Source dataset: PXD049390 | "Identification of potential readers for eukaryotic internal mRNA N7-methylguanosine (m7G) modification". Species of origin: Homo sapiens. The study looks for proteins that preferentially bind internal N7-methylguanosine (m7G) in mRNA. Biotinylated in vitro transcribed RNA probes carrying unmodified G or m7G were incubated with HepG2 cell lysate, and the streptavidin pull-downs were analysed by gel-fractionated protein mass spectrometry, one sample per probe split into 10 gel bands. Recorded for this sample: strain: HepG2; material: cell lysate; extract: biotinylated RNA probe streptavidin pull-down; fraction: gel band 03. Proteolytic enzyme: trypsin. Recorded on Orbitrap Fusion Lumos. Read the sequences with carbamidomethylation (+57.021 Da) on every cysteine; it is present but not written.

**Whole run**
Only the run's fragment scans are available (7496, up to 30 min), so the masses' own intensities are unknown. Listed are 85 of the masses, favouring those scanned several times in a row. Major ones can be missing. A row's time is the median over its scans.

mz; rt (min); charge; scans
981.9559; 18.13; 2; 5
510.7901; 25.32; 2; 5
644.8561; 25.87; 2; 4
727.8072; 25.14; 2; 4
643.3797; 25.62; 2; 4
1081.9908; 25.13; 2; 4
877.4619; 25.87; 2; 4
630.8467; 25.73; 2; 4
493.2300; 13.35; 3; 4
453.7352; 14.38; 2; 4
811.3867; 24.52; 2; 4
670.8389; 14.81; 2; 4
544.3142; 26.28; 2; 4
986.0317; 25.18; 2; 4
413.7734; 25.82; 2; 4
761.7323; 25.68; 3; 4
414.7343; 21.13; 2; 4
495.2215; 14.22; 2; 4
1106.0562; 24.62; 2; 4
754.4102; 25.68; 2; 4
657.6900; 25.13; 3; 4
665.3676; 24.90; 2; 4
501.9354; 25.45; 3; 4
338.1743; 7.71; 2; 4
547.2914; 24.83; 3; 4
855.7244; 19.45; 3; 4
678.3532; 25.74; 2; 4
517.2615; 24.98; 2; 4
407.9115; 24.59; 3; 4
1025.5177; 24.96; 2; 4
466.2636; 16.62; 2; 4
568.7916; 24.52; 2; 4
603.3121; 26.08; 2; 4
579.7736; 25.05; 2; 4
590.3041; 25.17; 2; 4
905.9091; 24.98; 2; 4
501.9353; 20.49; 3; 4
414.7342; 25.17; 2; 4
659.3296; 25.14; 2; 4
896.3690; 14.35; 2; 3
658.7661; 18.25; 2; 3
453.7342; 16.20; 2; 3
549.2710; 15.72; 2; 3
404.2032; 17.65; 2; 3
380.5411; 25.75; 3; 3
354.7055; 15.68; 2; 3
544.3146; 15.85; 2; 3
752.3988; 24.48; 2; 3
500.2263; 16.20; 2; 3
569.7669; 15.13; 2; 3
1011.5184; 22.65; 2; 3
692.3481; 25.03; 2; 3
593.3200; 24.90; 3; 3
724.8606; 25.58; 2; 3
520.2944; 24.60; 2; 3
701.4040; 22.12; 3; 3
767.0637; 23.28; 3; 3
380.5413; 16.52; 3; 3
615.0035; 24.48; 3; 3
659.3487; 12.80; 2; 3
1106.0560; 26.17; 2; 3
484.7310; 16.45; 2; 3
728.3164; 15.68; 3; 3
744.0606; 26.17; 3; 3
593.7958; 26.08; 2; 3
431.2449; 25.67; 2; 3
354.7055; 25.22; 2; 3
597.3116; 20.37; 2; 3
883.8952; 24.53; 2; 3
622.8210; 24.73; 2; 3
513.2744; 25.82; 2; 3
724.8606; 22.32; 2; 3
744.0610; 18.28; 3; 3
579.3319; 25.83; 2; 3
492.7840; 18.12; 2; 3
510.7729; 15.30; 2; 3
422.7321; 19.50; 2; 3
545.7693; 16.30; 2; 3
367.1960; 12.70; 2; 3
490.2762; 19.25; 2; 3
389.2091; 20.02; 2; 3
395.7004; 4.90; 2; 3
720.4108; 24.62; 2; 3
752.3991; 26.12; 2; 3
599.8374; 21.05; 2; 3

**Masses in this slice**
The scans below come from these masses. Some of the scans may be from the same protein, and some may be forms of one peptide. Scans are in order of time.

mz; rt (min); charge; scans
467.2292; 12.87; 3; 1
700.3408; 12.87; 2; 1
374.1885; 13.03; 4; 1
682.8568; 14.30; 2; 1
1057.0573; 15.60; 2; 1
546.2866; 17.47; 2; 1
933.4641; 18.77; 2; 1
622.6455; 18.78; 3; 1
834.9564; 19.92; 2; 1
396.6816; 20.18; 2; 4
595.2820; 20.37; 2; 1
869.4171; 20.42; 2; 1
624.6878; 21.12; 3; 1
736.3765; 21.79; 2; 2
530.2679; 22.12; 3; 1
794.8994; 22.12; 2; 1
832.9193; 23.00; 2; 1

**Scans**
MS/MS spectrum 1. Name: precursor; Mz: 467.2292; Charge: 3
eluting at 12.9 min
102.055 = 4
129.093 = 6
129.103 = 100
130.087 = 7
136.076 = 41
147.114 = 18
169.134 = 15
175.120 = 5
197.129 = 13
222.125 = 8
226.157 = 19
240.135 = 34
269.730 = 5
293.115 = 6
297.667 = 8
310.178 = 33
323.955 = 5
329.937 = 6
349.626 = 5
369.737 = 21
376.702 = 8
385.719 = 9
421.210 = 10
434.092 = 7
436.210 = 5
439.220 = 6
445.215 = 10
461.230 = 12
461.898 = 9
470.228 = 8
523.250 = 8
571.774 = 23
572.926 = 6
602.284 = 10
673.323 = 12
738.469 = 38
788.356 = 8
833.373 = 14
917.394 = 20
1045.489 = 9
Annotation: 102.055 [a1+]; 129.103 [y1-H2O+]; 130.087 [y1-NH3+]; 136.076 [Y immonium]; 147.114 [y1+]; 226.157 [int. KP]; 240.135 [b2-H2O+]; 293.115 [int. YE]; 297.667 [b5-H2O++]; 310.178 [y2+]; 421.210 [y3-H2O+]; 439.220 [y3+]; 461.230 [precursor-H2O+++]; 470.228 [int. PKED]; 523.250 [y8++]; 571.774 [y9++]; 602.284 [y4+]; 673.323 [y5+]; 788.356 [y6+]; 917.394 [y7+]; 1045.489 [y8+]
Rank 1: EKPKEDAYEYK [99%]
Source protein: U3 small nucleolar ribonucleoprotein protein MPP10 (MPHOSPH10, O00566)

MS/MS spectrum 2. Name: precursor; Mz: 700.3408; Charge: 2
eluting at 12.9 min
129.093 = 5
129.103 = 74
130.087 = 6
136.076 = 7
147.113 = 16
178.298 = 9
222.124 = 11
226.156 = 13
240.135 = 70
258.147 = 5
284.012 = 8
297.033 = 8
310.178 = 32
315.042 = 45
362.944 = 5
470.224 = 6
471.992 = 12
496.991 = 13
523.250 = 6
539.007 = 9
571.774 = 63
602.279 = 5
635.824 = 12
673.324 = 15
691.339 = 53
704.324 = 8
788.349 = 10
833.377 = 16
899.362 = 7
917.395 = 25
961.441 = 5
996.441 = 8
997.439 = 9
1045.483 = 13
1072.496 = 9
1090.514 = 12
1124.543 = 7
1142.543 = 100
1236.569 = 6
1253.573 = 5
The same neutral mass as scan 1, at another charge and at about the same time. The peaks in common include that scan's y2+, y4+, y5+, y6+, y7+, y8+, y8++ and y9++.
Annotation: 129.103 [y1-H2O+]; 130.087 [y1-NH3+]; 136.076 [Y immonium]; 147.113 [y1+]; 226.156 [int. KP]; 240.135 [b2-H2O+]; 258.147 [b2+]; 310.178 [y2+]; 470.224 [int. PKED]; 523.250 [y8++]; 571.774 [y9++]; 602.279 [y4+]; 635.824 [y10++]; 673.324 [y5+]; 691.339 [precursor-H2O++]; 704.324 [int. PKEDAY]; 788.349 [y6+]; 917.395 [y7+]; 1045.483 [y8+]; 1072.496 [b9-H2O+]; 1090.514 [b9+]; 1124.543 [y9-H2O+]; 1142.543 [y9+]; 1253.573 [b10+]
Rank 1: EKPKEDAYEYK [99%]
Source protein: U3 small nucleolar ribonucleoprotein protein MPP10 (MPHOSPH10, O00566)

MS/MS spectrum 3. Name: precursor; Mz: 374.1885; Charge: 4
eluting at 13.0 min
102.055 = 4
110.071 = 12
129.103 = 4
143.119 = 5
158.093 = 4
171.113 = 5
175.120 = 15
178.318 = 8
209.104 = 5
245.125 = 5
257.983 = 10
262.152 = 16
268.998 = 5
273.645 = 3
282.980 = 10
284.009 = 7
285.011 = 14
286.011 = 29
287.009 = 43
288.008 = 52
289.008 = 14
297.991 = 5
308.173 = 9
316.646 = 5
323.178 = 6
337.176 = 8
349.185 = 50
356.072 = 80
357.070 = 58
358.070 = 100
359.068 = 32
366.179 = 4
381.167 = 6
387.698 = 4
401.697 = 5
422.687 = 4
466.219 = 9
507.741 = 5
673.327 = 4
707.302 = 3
Annotation: 102.055 [E immonium]; 110.071 [H immonium]; 143.119 [a2+]; 158.093 [y1-NH3+]; 171.113 [b2+]; 175.120 [y1+]; 245.125 [y2-NH3+]; 262.152 [y2+]; 273.645 [y5-NH3++]; 308.173 [b3+]; 337.176 [b6++]; 349.185 [y3+]; 366.179 [int. HVE]; 401.697 [b7++]; 466.219 [b8++]; 507.741 [b9-H2O++]
Rank 1: VAHVEHEETLSSR [99%]
Source protein: Glypican-3 (GPC3, P51654)

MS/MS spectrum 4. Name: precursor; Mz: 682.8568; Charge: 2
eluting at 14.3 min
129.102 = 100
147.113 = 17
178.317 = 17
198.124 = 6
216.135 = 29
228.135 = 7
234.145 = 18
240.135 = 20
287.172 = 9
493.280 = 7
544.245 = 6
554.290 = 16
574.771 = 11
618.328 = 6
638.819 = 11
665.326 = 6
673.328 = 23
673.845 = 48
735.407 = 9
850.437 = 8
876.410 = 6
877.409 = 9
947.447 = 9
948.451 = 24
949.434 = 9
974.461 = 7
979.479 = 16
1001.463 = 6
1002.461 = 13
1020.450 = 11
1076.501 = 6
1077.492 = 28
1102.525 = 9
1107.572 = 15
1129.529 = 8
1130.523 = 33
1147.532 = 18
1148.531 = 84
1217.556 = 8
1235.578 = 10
Annotation: 129.102 [y1-H2O+]; 147.113 [y1+]; 240.135 [b2-H2O+]; 493.280 [y4+]; 554.290 [y9++]; 673.845 [precursor-H2O++]; 735.407 [y6+]; 850.437 [y7+]; 979.479 [y8+]; 1107.572 [y9+]
Rank 1: EKKEDLEFQAK [99%]
Source protein: DNA repair protein complementing XP-C cells (XPC, Q01831)

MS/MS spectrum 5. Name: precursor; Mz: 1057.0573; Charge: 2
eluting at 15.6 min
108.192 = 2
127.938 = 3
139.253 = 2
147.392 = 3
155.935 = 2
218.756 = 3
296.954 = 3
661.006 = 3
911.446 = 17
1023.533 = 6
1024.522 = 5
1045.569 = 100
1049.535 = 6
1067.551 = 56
Annotation: none made
Rank 1: unknown

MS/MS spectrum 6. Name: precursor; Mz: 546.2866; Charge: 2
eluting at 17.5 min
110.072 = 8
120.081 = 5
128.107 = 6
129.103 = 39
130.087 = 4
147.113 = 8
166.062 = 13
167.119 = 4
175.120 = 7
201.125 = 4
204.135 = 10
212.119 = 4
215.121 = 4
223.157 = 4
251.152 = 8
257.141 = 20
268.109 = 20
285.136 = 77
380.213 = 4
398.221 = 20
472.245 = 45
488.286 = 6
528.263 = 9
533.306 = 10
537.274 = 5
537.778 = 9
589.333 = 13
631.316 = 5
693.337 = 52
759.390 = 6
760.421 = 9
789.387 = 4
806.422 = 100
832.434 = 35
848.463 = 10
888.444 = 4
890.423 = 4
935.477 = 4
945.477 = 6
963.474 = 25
Annotation: 129.103 [y1-H2O+]; 130.087 [y1-NH3+]; 147.113 [y1+]; 204.135 [y2+]; 488.286 [y6+]; 537.778 [precursor-NH3++]; 589.333 [y7+]; 832.434 [y9+]; 888.444 [b9+]; 963.474 [y10+]
Rank 1: KMGWTGGGLGK [99%]
Source protein: NF-kappa-B-repressing factor (NKRF, O15226)

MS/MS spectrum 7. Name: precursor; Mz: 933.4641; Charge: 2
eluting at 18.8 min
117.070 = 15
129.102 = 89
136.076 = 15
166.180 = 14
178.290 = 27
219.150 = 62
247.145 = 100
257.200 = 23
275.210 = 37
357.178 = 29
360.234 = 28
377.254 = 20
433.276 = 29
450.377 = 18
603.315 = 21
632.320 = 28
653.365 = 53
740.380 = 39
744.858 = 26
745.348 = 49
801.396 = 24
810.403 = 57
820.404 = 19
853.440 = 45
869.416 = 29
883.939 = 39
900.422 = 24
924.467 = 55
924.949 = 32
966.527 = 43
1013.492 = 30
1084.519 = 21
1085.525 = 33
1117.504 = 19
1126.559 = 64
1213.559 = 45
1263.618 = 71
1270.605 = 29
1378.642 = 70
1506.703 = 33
Annotation: 129.102 [y1-H2O+]; 136.076 [Y immonium]; 219.150 [a2+]; 247.145 [b2+]; 257.200 [y2-H2O+]; 275.210 [y2+]; 357.178 [int. LQD]; 360.234 [b3+]; 433.276 [y4+]; 603.315 [b5+]; 632.320 [y11++]; 653.365 [y6+]; 740.380 [b6+]; 744.858 [y13-H2O++]; 745.348 [y13-NH3++]; 801.396 [y14-H2O++]; 810.403 [y14++]; 853.440 [y8+]; 883.939 [y15++]; 924.467 [precursor-H2O++]; 924.949 [precursor-NH3++]; 966.527 [y9+]; 1013.492 [b8+]; 1084.519 [b9+]; 1126.559 [y10+]; 1213.559 [b10+]; 1263.618 [y11+]; 1270.605 [b11+]; 1378.642 [y12+]; 1506.703 [y13+]
Rank 1: VFLQDHCLAEGYGTKK [99%]
Source protein: NF-kappa-B-repressing factor (NKRF, O15226)

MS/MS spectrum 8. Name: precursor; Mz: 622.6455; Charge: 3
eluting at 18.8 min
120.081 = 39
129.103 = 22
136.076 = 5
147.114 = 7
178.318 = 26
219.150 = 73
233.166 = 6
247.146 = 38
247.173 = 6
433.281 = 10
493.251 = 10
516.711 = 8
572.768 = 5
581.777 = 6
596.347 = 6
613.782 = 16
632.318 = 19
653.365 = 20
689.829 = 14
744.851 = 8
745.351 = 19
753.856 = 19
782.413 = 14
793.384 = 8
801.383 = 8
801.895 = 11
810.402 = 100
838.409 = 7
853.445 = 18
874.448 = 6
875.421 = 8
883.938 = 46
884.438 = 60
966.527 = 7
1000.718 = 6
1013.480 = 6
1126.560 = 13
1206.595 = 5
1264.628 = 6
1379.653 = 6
The same neutral mass as scan 7, at another charge and at about the same time. The peaks in common include scan 7's y4+, y6+, y8+, y9+, y10+, y11++, y14++ and y15++.
Annotation: 120.081 [F immonium]; 129.103 [y1-H2O+]; 136.076 [Y immonium]; 147.114 [y1+]; 219.150 [a2+]; 247.146 [b2+]; 433.281 [y4+]; 596.347 [y5+]; 632.318 [y11++]; 653.365 [y6+]; 689.829 [y12++]; 744.851 [y13-H2O++]; 745.351 [y13-NH3++]; 753.856 [y13++]; 782.413 [y7+]; 801.895 [y14-NH3++]; 810.402 [y14++]; 853.445 [y8+]; 875.421 [y15-NH3++]; 883.938 [y15++]; 884.438 [y15++ iso1]; 966.527 [y9+]; 1013.480 [b8+]; 1126.560 [y10+]
Rank 1: VFLQDHCLAEGYGTKK [99%]
Source protein: NF-kappa-B-repressing factor (NKRF, O15226)

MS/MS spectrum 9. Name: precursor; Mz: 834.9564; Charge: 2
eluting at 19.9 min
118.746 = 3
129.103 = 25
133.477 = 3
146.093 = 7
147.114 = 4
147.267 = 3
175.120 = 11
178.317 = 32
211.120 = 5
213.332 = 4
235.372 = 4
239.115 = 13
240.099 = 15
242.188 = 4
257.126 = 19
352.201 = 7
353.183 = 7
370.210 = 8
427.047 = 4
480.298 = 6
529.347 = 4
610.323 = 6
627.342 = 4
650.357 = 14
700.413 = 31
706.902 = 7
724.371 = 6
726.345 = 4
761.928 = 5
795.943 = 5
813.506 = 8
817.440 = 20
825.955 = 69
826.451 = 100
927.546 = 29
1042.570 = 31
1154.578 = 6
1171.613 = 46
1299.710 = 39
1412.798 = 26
Annotation: 175.120 [y1+]; 239.115 [b2-H2O+]; 240.099 [b2-NH3+]; 242.188 [int. IK]; 257.126 [b2+]; 352.201 [b3-H2O+]; 353.183 [b3-NH3+]; 370.210 [b3+]; 480.298 [b4-H2O+]; 529.347 [y4+]; 610.323 [b5-NH3+]; 650.357 [y11++]; 700.413 [y6+]; 706.902 [y12++]; 724.371 [b6-H2O+]; 761.928 [y13-H2O++]; 813.506 [y7+]; 825.955 [precursor-H2O++]; 826.451 [precursor-NH3++]; 927.546 [y8+]; 1042.570 [y9+]; 1154.578 [y10-NH3+]; 1171.613 [y10+]; 1299.710 [y11+]; 1412.798 [y12+]
Rank 1: QQIKEDNIGNQLLR [99%]
Source protein: NF-kappa-B-repressing factor (NKRF, O15226)

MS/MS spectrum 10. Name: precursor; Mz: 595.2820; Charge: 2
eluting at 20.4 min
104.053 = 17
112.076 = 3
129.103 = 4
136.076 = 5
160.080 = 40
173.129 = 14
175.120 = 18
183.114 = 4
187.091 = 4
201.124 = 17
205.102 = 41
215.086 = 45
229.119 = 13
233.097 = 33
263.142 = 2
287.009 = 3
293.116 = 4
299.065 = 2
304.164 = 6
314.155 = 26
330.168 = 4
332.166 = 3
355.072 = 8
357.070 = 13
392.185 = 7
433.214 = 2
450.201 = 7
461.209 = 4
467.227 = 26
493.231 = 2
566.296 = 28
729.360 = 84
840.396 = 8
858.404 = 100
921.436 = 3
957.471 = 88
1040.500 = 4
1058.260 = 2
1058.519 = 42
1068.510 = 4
Annotation: 104.053 [M immonium]; 136.076 [Y immonium]; 173.129 [int. TV-CO]; 175.120 [y1+]; 183.114 [int. TV-H2O]; 201.124 [int. TV]; 205.102 [a2+]; 215.086 [b2-H2O+]; 229.119 [int. VE]; 233.097 [b2+]; 263.142 [int. YV]; 293.116 [int. EY]; 304.164 [y2+]; 314.155 [b3-H2O+]; 330.168 [int. TVE]; 332.166 [b3+]; 392.185 [int. VEY]; 433.214 [a4+]; 450.201 [y3-NH3+]; 461.209 [b4+]; 467.227 [y3+]; 493.231 [int. TVEY]; 566.296 [y4+]; 729.360 [y5+]; 840.396 [y6-H2O+]; 858.404 [y6+]; 957.471 [y7+]; 1058.519 [y8+]
Rank 1: MTVEYVYER [99%]
Source protein: NF-kappa-B-repressing factor (NKRF, O15226)

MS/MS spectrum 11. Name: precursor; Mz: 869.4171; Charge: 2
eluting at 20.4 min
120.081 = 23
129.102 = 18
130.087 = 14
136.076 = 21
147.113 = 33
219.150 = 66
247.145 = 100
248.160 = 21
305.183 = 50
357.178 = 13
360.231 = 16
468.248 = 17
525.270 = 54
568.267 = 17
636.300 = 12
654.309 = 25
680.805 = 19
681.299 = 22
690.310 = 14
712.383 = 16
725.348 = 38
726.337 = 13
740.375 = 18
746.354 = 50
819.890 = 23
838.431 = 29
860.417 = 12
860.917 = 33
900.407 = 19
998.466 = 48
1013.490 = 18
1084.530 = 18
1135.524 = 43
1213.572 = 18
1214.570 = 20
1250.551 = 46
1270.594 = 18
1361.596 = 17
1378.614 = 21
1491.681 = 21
Relative to scan 7, the neutral mass is about 128.09 Da lighter. The peaks in common include that scan's b2+, b3+, b6+, b8+, b9+, b10+ and b11+. Moved by the same mass: that scan's y2+ to 147.113 (y1+ here), y4+ to 305.183 (y3+ here), y6+ to 525.270 (y5+ here), y8+ to 725.348 (y7+ here), y9+ to 838.431 (y8+ here).
Annotation: 120.081 [F immonium]; 129.102 [y1-H2O+]; 130.087 [y1-NH3+]; 136.076 [Y immonium]; 147.113 [y1+]; 219.150 [a2+]; 247.145 [b2+]; 248.160 [y2+]; 305.183 [y3+]; 357.178 [int. LQD]; 360.231 [b3+]; 468.248 [y4+]; 525.270 [y5+]; 568.267 [y10++]; 636.300 [y6-H2O+]; 654.309 [y6+]; 680.805 [y12-H2O++]; 681.299 [y12-NH3++]; 712.383 [a6+]; 725.348 [y7+]; 740.375 [b6+]; 746.354 [y13++]; 819.890 [y14++]; 838.431 [y8+]; 860.417 [precursor-H2O++]; 900.407 [b7+]; 998.466 [y9+]; 1013.490 [b8+]; 1084.530 [b9+]; 1135.524 [y10+]; 1213.572 [b10+]; 1214.570 [b10+ iso1]; 1250.551 [y11+]; 1270.594 [b11+]; 1361.596 [y12-NH3+]; 1378.614 [y12+]
Rank 1: VFLQDHCLAEGYGTK [99%]
Source protein: NF-kappa-B-repressing factor (NKRF, O15226)

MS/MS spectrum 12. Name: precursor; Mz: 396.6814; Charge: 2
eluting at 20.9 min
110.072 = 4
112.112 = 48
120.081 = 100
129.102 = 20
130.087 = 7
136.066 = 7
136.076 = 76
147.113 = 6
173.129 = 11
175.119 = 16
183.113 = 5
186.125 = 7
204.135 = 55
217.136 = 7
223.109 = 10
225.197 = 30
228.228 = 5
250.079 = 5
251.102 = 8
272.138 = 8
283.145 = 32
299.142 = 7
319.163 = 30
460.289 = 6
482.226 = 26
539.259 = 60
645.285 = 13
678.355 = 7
Annotation: none made
Rank 1: no reliable match

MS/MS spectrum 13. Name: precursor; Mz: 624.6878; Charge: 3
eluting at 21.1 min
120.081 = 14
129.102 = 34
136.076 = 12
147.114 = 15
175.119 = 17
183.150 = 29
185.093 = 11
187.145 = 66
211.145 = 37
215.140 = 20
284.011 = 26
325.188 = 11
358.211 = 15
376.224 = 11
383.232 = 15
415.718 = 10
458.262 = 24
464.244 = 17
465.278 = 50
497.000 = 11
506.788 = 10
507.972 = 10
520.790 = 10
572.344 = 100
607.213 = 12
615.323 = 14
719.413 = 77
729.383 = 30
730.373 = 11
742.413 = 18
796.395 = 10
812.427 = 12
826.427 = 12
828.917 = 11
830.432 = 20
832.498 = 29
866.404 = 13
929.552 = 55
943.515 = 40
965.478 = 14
Annotation: 120.081 [F immonium]; 129.102 [y1-H2O+]; 147.114 [y1+]; 183.150 [int. IP-CO]; 187.145 [a2+]; 211.145 [int. IP]; 215.140 [b2+]; 325.188 [int. PVQ]; 358.211 [y3-H2O+]; 376.224 [y3+]; 415.718 [b7++]; 458.262 [y4-NH3+]; 465.278 [y8++]; 520.790 [b9++]; 572.344 [y5+]; 719.413 [y6+]; 812.427 [b7-H2O+]; 830.432 [b7+]; 832.498 [y7+]; 929.552 [y8+]; 943.515 [b8+]
Rank 1: TLKKDEDIPLFPVQTK [99%]
Source protein: ATP-dependent RNA helicase DDX24 (DDX24, Q9GZR7)

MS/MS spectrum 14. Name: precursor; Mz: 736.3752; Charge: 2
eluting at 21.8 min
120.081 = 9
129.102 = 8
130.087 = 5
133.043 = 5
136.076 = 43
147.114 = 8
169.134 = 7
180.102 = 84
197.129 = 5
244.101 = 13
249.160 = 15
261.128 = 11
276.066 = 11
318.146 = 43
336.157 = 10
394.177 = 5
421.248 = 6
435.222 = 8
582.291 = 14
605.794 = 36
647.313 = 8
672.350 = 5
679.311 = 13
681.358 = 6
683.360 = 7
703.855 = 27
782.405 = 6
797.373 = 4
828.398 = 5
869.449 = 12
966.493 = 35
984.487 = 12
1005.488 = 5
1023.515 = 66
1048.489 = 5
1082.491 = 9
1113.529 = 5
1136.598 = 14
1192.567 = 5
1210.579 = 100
Annotation: 120.081 [F immonium]; 129.102 [y1-H2O+]; 130.087 [y1-NH3+]; 136.076 [Y immonium]; 147.114 [y1+]; 318.146 [b3-H2O+]; 336.157 [b3+]; 435.222 [y5+]; 582.291 [y6+]; 681.358 [y7+]; 782.405 [y8+]; 869.449 [y9+]; 966.493 [y10+]; 1023.515 [y11+]; 1136.598 [y12+]
Rank 1: ATYIGPSTVFGSSGK [99%]
Source protein: Protein HIRA (HIRA, P54198)

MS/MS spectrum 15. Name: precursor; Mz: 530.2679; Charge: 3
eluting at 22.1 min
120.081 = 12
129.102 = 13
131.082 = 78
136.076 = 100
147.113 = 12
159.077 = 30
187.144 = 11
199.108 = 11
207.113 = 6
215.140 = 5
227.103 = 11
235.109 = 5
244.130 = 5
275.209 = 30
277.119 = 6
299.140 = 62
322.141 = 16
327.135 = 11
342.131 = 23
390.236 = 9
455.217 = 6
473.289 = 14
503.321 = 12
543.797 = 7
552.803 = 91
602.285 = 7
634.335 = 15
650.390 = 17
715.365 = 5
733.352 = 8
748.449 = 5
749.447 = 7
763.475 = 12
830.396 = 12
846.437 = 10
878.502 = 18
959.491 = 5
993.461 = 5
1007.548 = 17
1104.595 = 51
Annotation: 120.081 [F immonium]; 129.102 [y1-H2O+]; 131.082 [a2+]; 136.076 [Y immonium]; 147.113 [y1+]; 159.077 [b2+]; 199.108 [int. PE-CO]; 207.113 [int. AY-CO]; 227.103 [int. PE]; 235.109 [int. AY]; 244.130 [int. DK]; 275.209 [y2+]; 299.140 [int. YY-CO]; 322.141 [b3+]; 327.135 [int. YY]; 342.131 [int. PED]; 390.236 [y3+]; 455.217 [int. PEDL]; 503.321 [y4+]; 543.797 [y9-H2O++]; 552.803 [y9++]; 602.285 [int. PEDLF]; 634.335 [y10++]; 650.390 [y5+]; 715.365 [int. PEDLFI]; 763.475 [y6+]; 878.502 [y7+]; 1007.548 [y8+]; 1104.595 [y9+]
Rank 1: SAYYPEDLFIDKK [99%]
Source protein: Glypican-3 (GPC3, P51654)

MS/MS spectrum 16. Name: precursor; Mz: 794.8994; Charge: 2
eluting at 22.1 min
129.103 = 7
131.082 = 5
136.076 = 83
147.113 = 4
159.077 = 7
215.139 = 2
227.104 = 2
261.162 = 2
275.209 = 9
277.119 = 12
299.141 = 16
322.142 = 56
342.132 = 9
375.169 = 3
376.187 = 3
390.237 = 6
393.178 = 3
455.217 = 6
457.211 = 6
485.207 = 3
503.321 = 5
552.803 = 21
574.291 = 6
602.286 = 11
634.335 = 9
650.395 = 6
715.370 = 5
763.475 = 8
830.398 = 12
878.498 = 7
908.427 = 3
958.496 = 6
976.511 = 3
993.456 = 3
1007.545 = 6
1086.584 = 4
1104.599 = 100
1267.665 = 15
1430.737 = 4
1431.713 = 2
The same neutral mass as scan 15, in a different charge state and at about the same time. Recurring here: that scan's y4+, y5+, y6+, y7+, y8+, y9+, y9++ and y10++.
Annotation: 129.103 [y1-H2O+]; 131.082 [a2+]; 136.076 [Y immonium]; 147.113 [y1+]; 159.077 [b2+]; 227.104 [int. PE]; 261.162 [int. LF]; 275.209 [y2+]; 322.142 [b3+]; 342.132 [int. PED]; 376.187 [int. DLF]; 390.237 [y3+]; 455.217 [int. PEDL]; 457.211 [a4+]; 485.207 [b4+]; 503.321 [y4+]; 552.803 [y9++]; 602.286 [int. PEDLF]; 634.335 [y10++]; 650.395 [y5+]; 715.370 [int. PEDLFI]; 763.475 [y6+]; 878.498 [y7+]; 1007.545 [y8+]; 1086.584 [y9-H2O+]; 1104.599 [y9+]; 1267.665 [y10+]; 1430.737 [y11+]
Rank 1: SAYYPEDLFIDKK [99%]
Source protein: Glypican-3 (GPC3, P51654)

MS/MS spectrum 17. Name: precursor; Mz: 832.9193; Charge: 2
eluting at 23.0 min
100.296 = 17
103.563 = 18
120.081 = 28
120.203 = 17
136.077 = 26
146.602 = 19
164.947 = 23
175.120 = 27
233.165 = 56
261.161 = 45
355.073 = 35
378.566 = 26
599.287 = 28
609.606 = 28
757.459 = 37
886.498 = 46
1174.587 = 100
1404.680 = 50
Annotation: 120.081 [F immonium]; 175.120 [y1+]; 233.165 [a2+]; 261.161 [b2+]; 757.459 [y6+]; 886.498 [y7+]; 1174.587 [y9+]; 1404.680 [y11+]
Rank 1: LFTECQEQLDILR [90%]
Source protein: Protein HIRA (HIRA, P54198)

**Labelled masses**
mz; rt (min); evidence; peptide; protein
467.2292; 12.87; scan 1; EKPKEDAYEYK; MPHOSPH10
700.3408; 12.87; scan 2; EKPKEDAYEYK; MPHOSPH10
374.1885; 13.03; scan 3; VAHVEHEETLSSR; GPC3
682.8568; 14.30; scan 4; EKKEDLEFQAK; XPC
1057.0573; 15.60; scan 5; unknown; -
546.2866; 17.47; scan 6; KMGWTGGGLGK; NKRF
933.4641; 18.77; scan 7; VFLQDHCLAEGYGTKK; NKRF
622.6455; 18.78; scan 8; VFLQDHCLAEGYGTKK; NKRF
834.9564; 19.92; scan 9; QQIKEDNIGNQLLR; NKRF
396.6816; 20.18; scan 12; unknown; -
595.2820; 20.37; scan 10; MTVEYVYER; NKRF
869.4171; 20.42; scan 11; VFLQDHCLAEGYGTK; NKRF
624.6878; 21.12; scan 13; TLKKDEDIPLFPVQTK; DDX24
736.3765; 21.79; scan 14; ATYIGPSTVFGSSGK; HIRA
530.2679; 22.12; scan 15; SAYYPEDLFIDKK; GPC3
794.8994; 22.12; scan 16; SAYYPEDLFIDKK; GPC3
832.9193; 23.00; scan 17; LFTECQEQLDILR; HIRA

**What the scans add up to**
- Scans 3, 15 and 16: 2 peptides of Glypican-3 (GPC3, P51654). These scans cover residues 359-371 and 375-387 of its 580 residues.
- Scans 6, 7, 8, 9, 10 and 11: 5 peptides of NF-kappa-B-repressing factor (NKRF, O15226). These scans cover residues 380-395, 464-472 and 547-571 of its 690 residues.
- Scans 14 and 17: 2 peptides of Protein HIRA (HIRA, P54198). These scans cover residues 100-114 and 1003-1015 of its 1017 residues.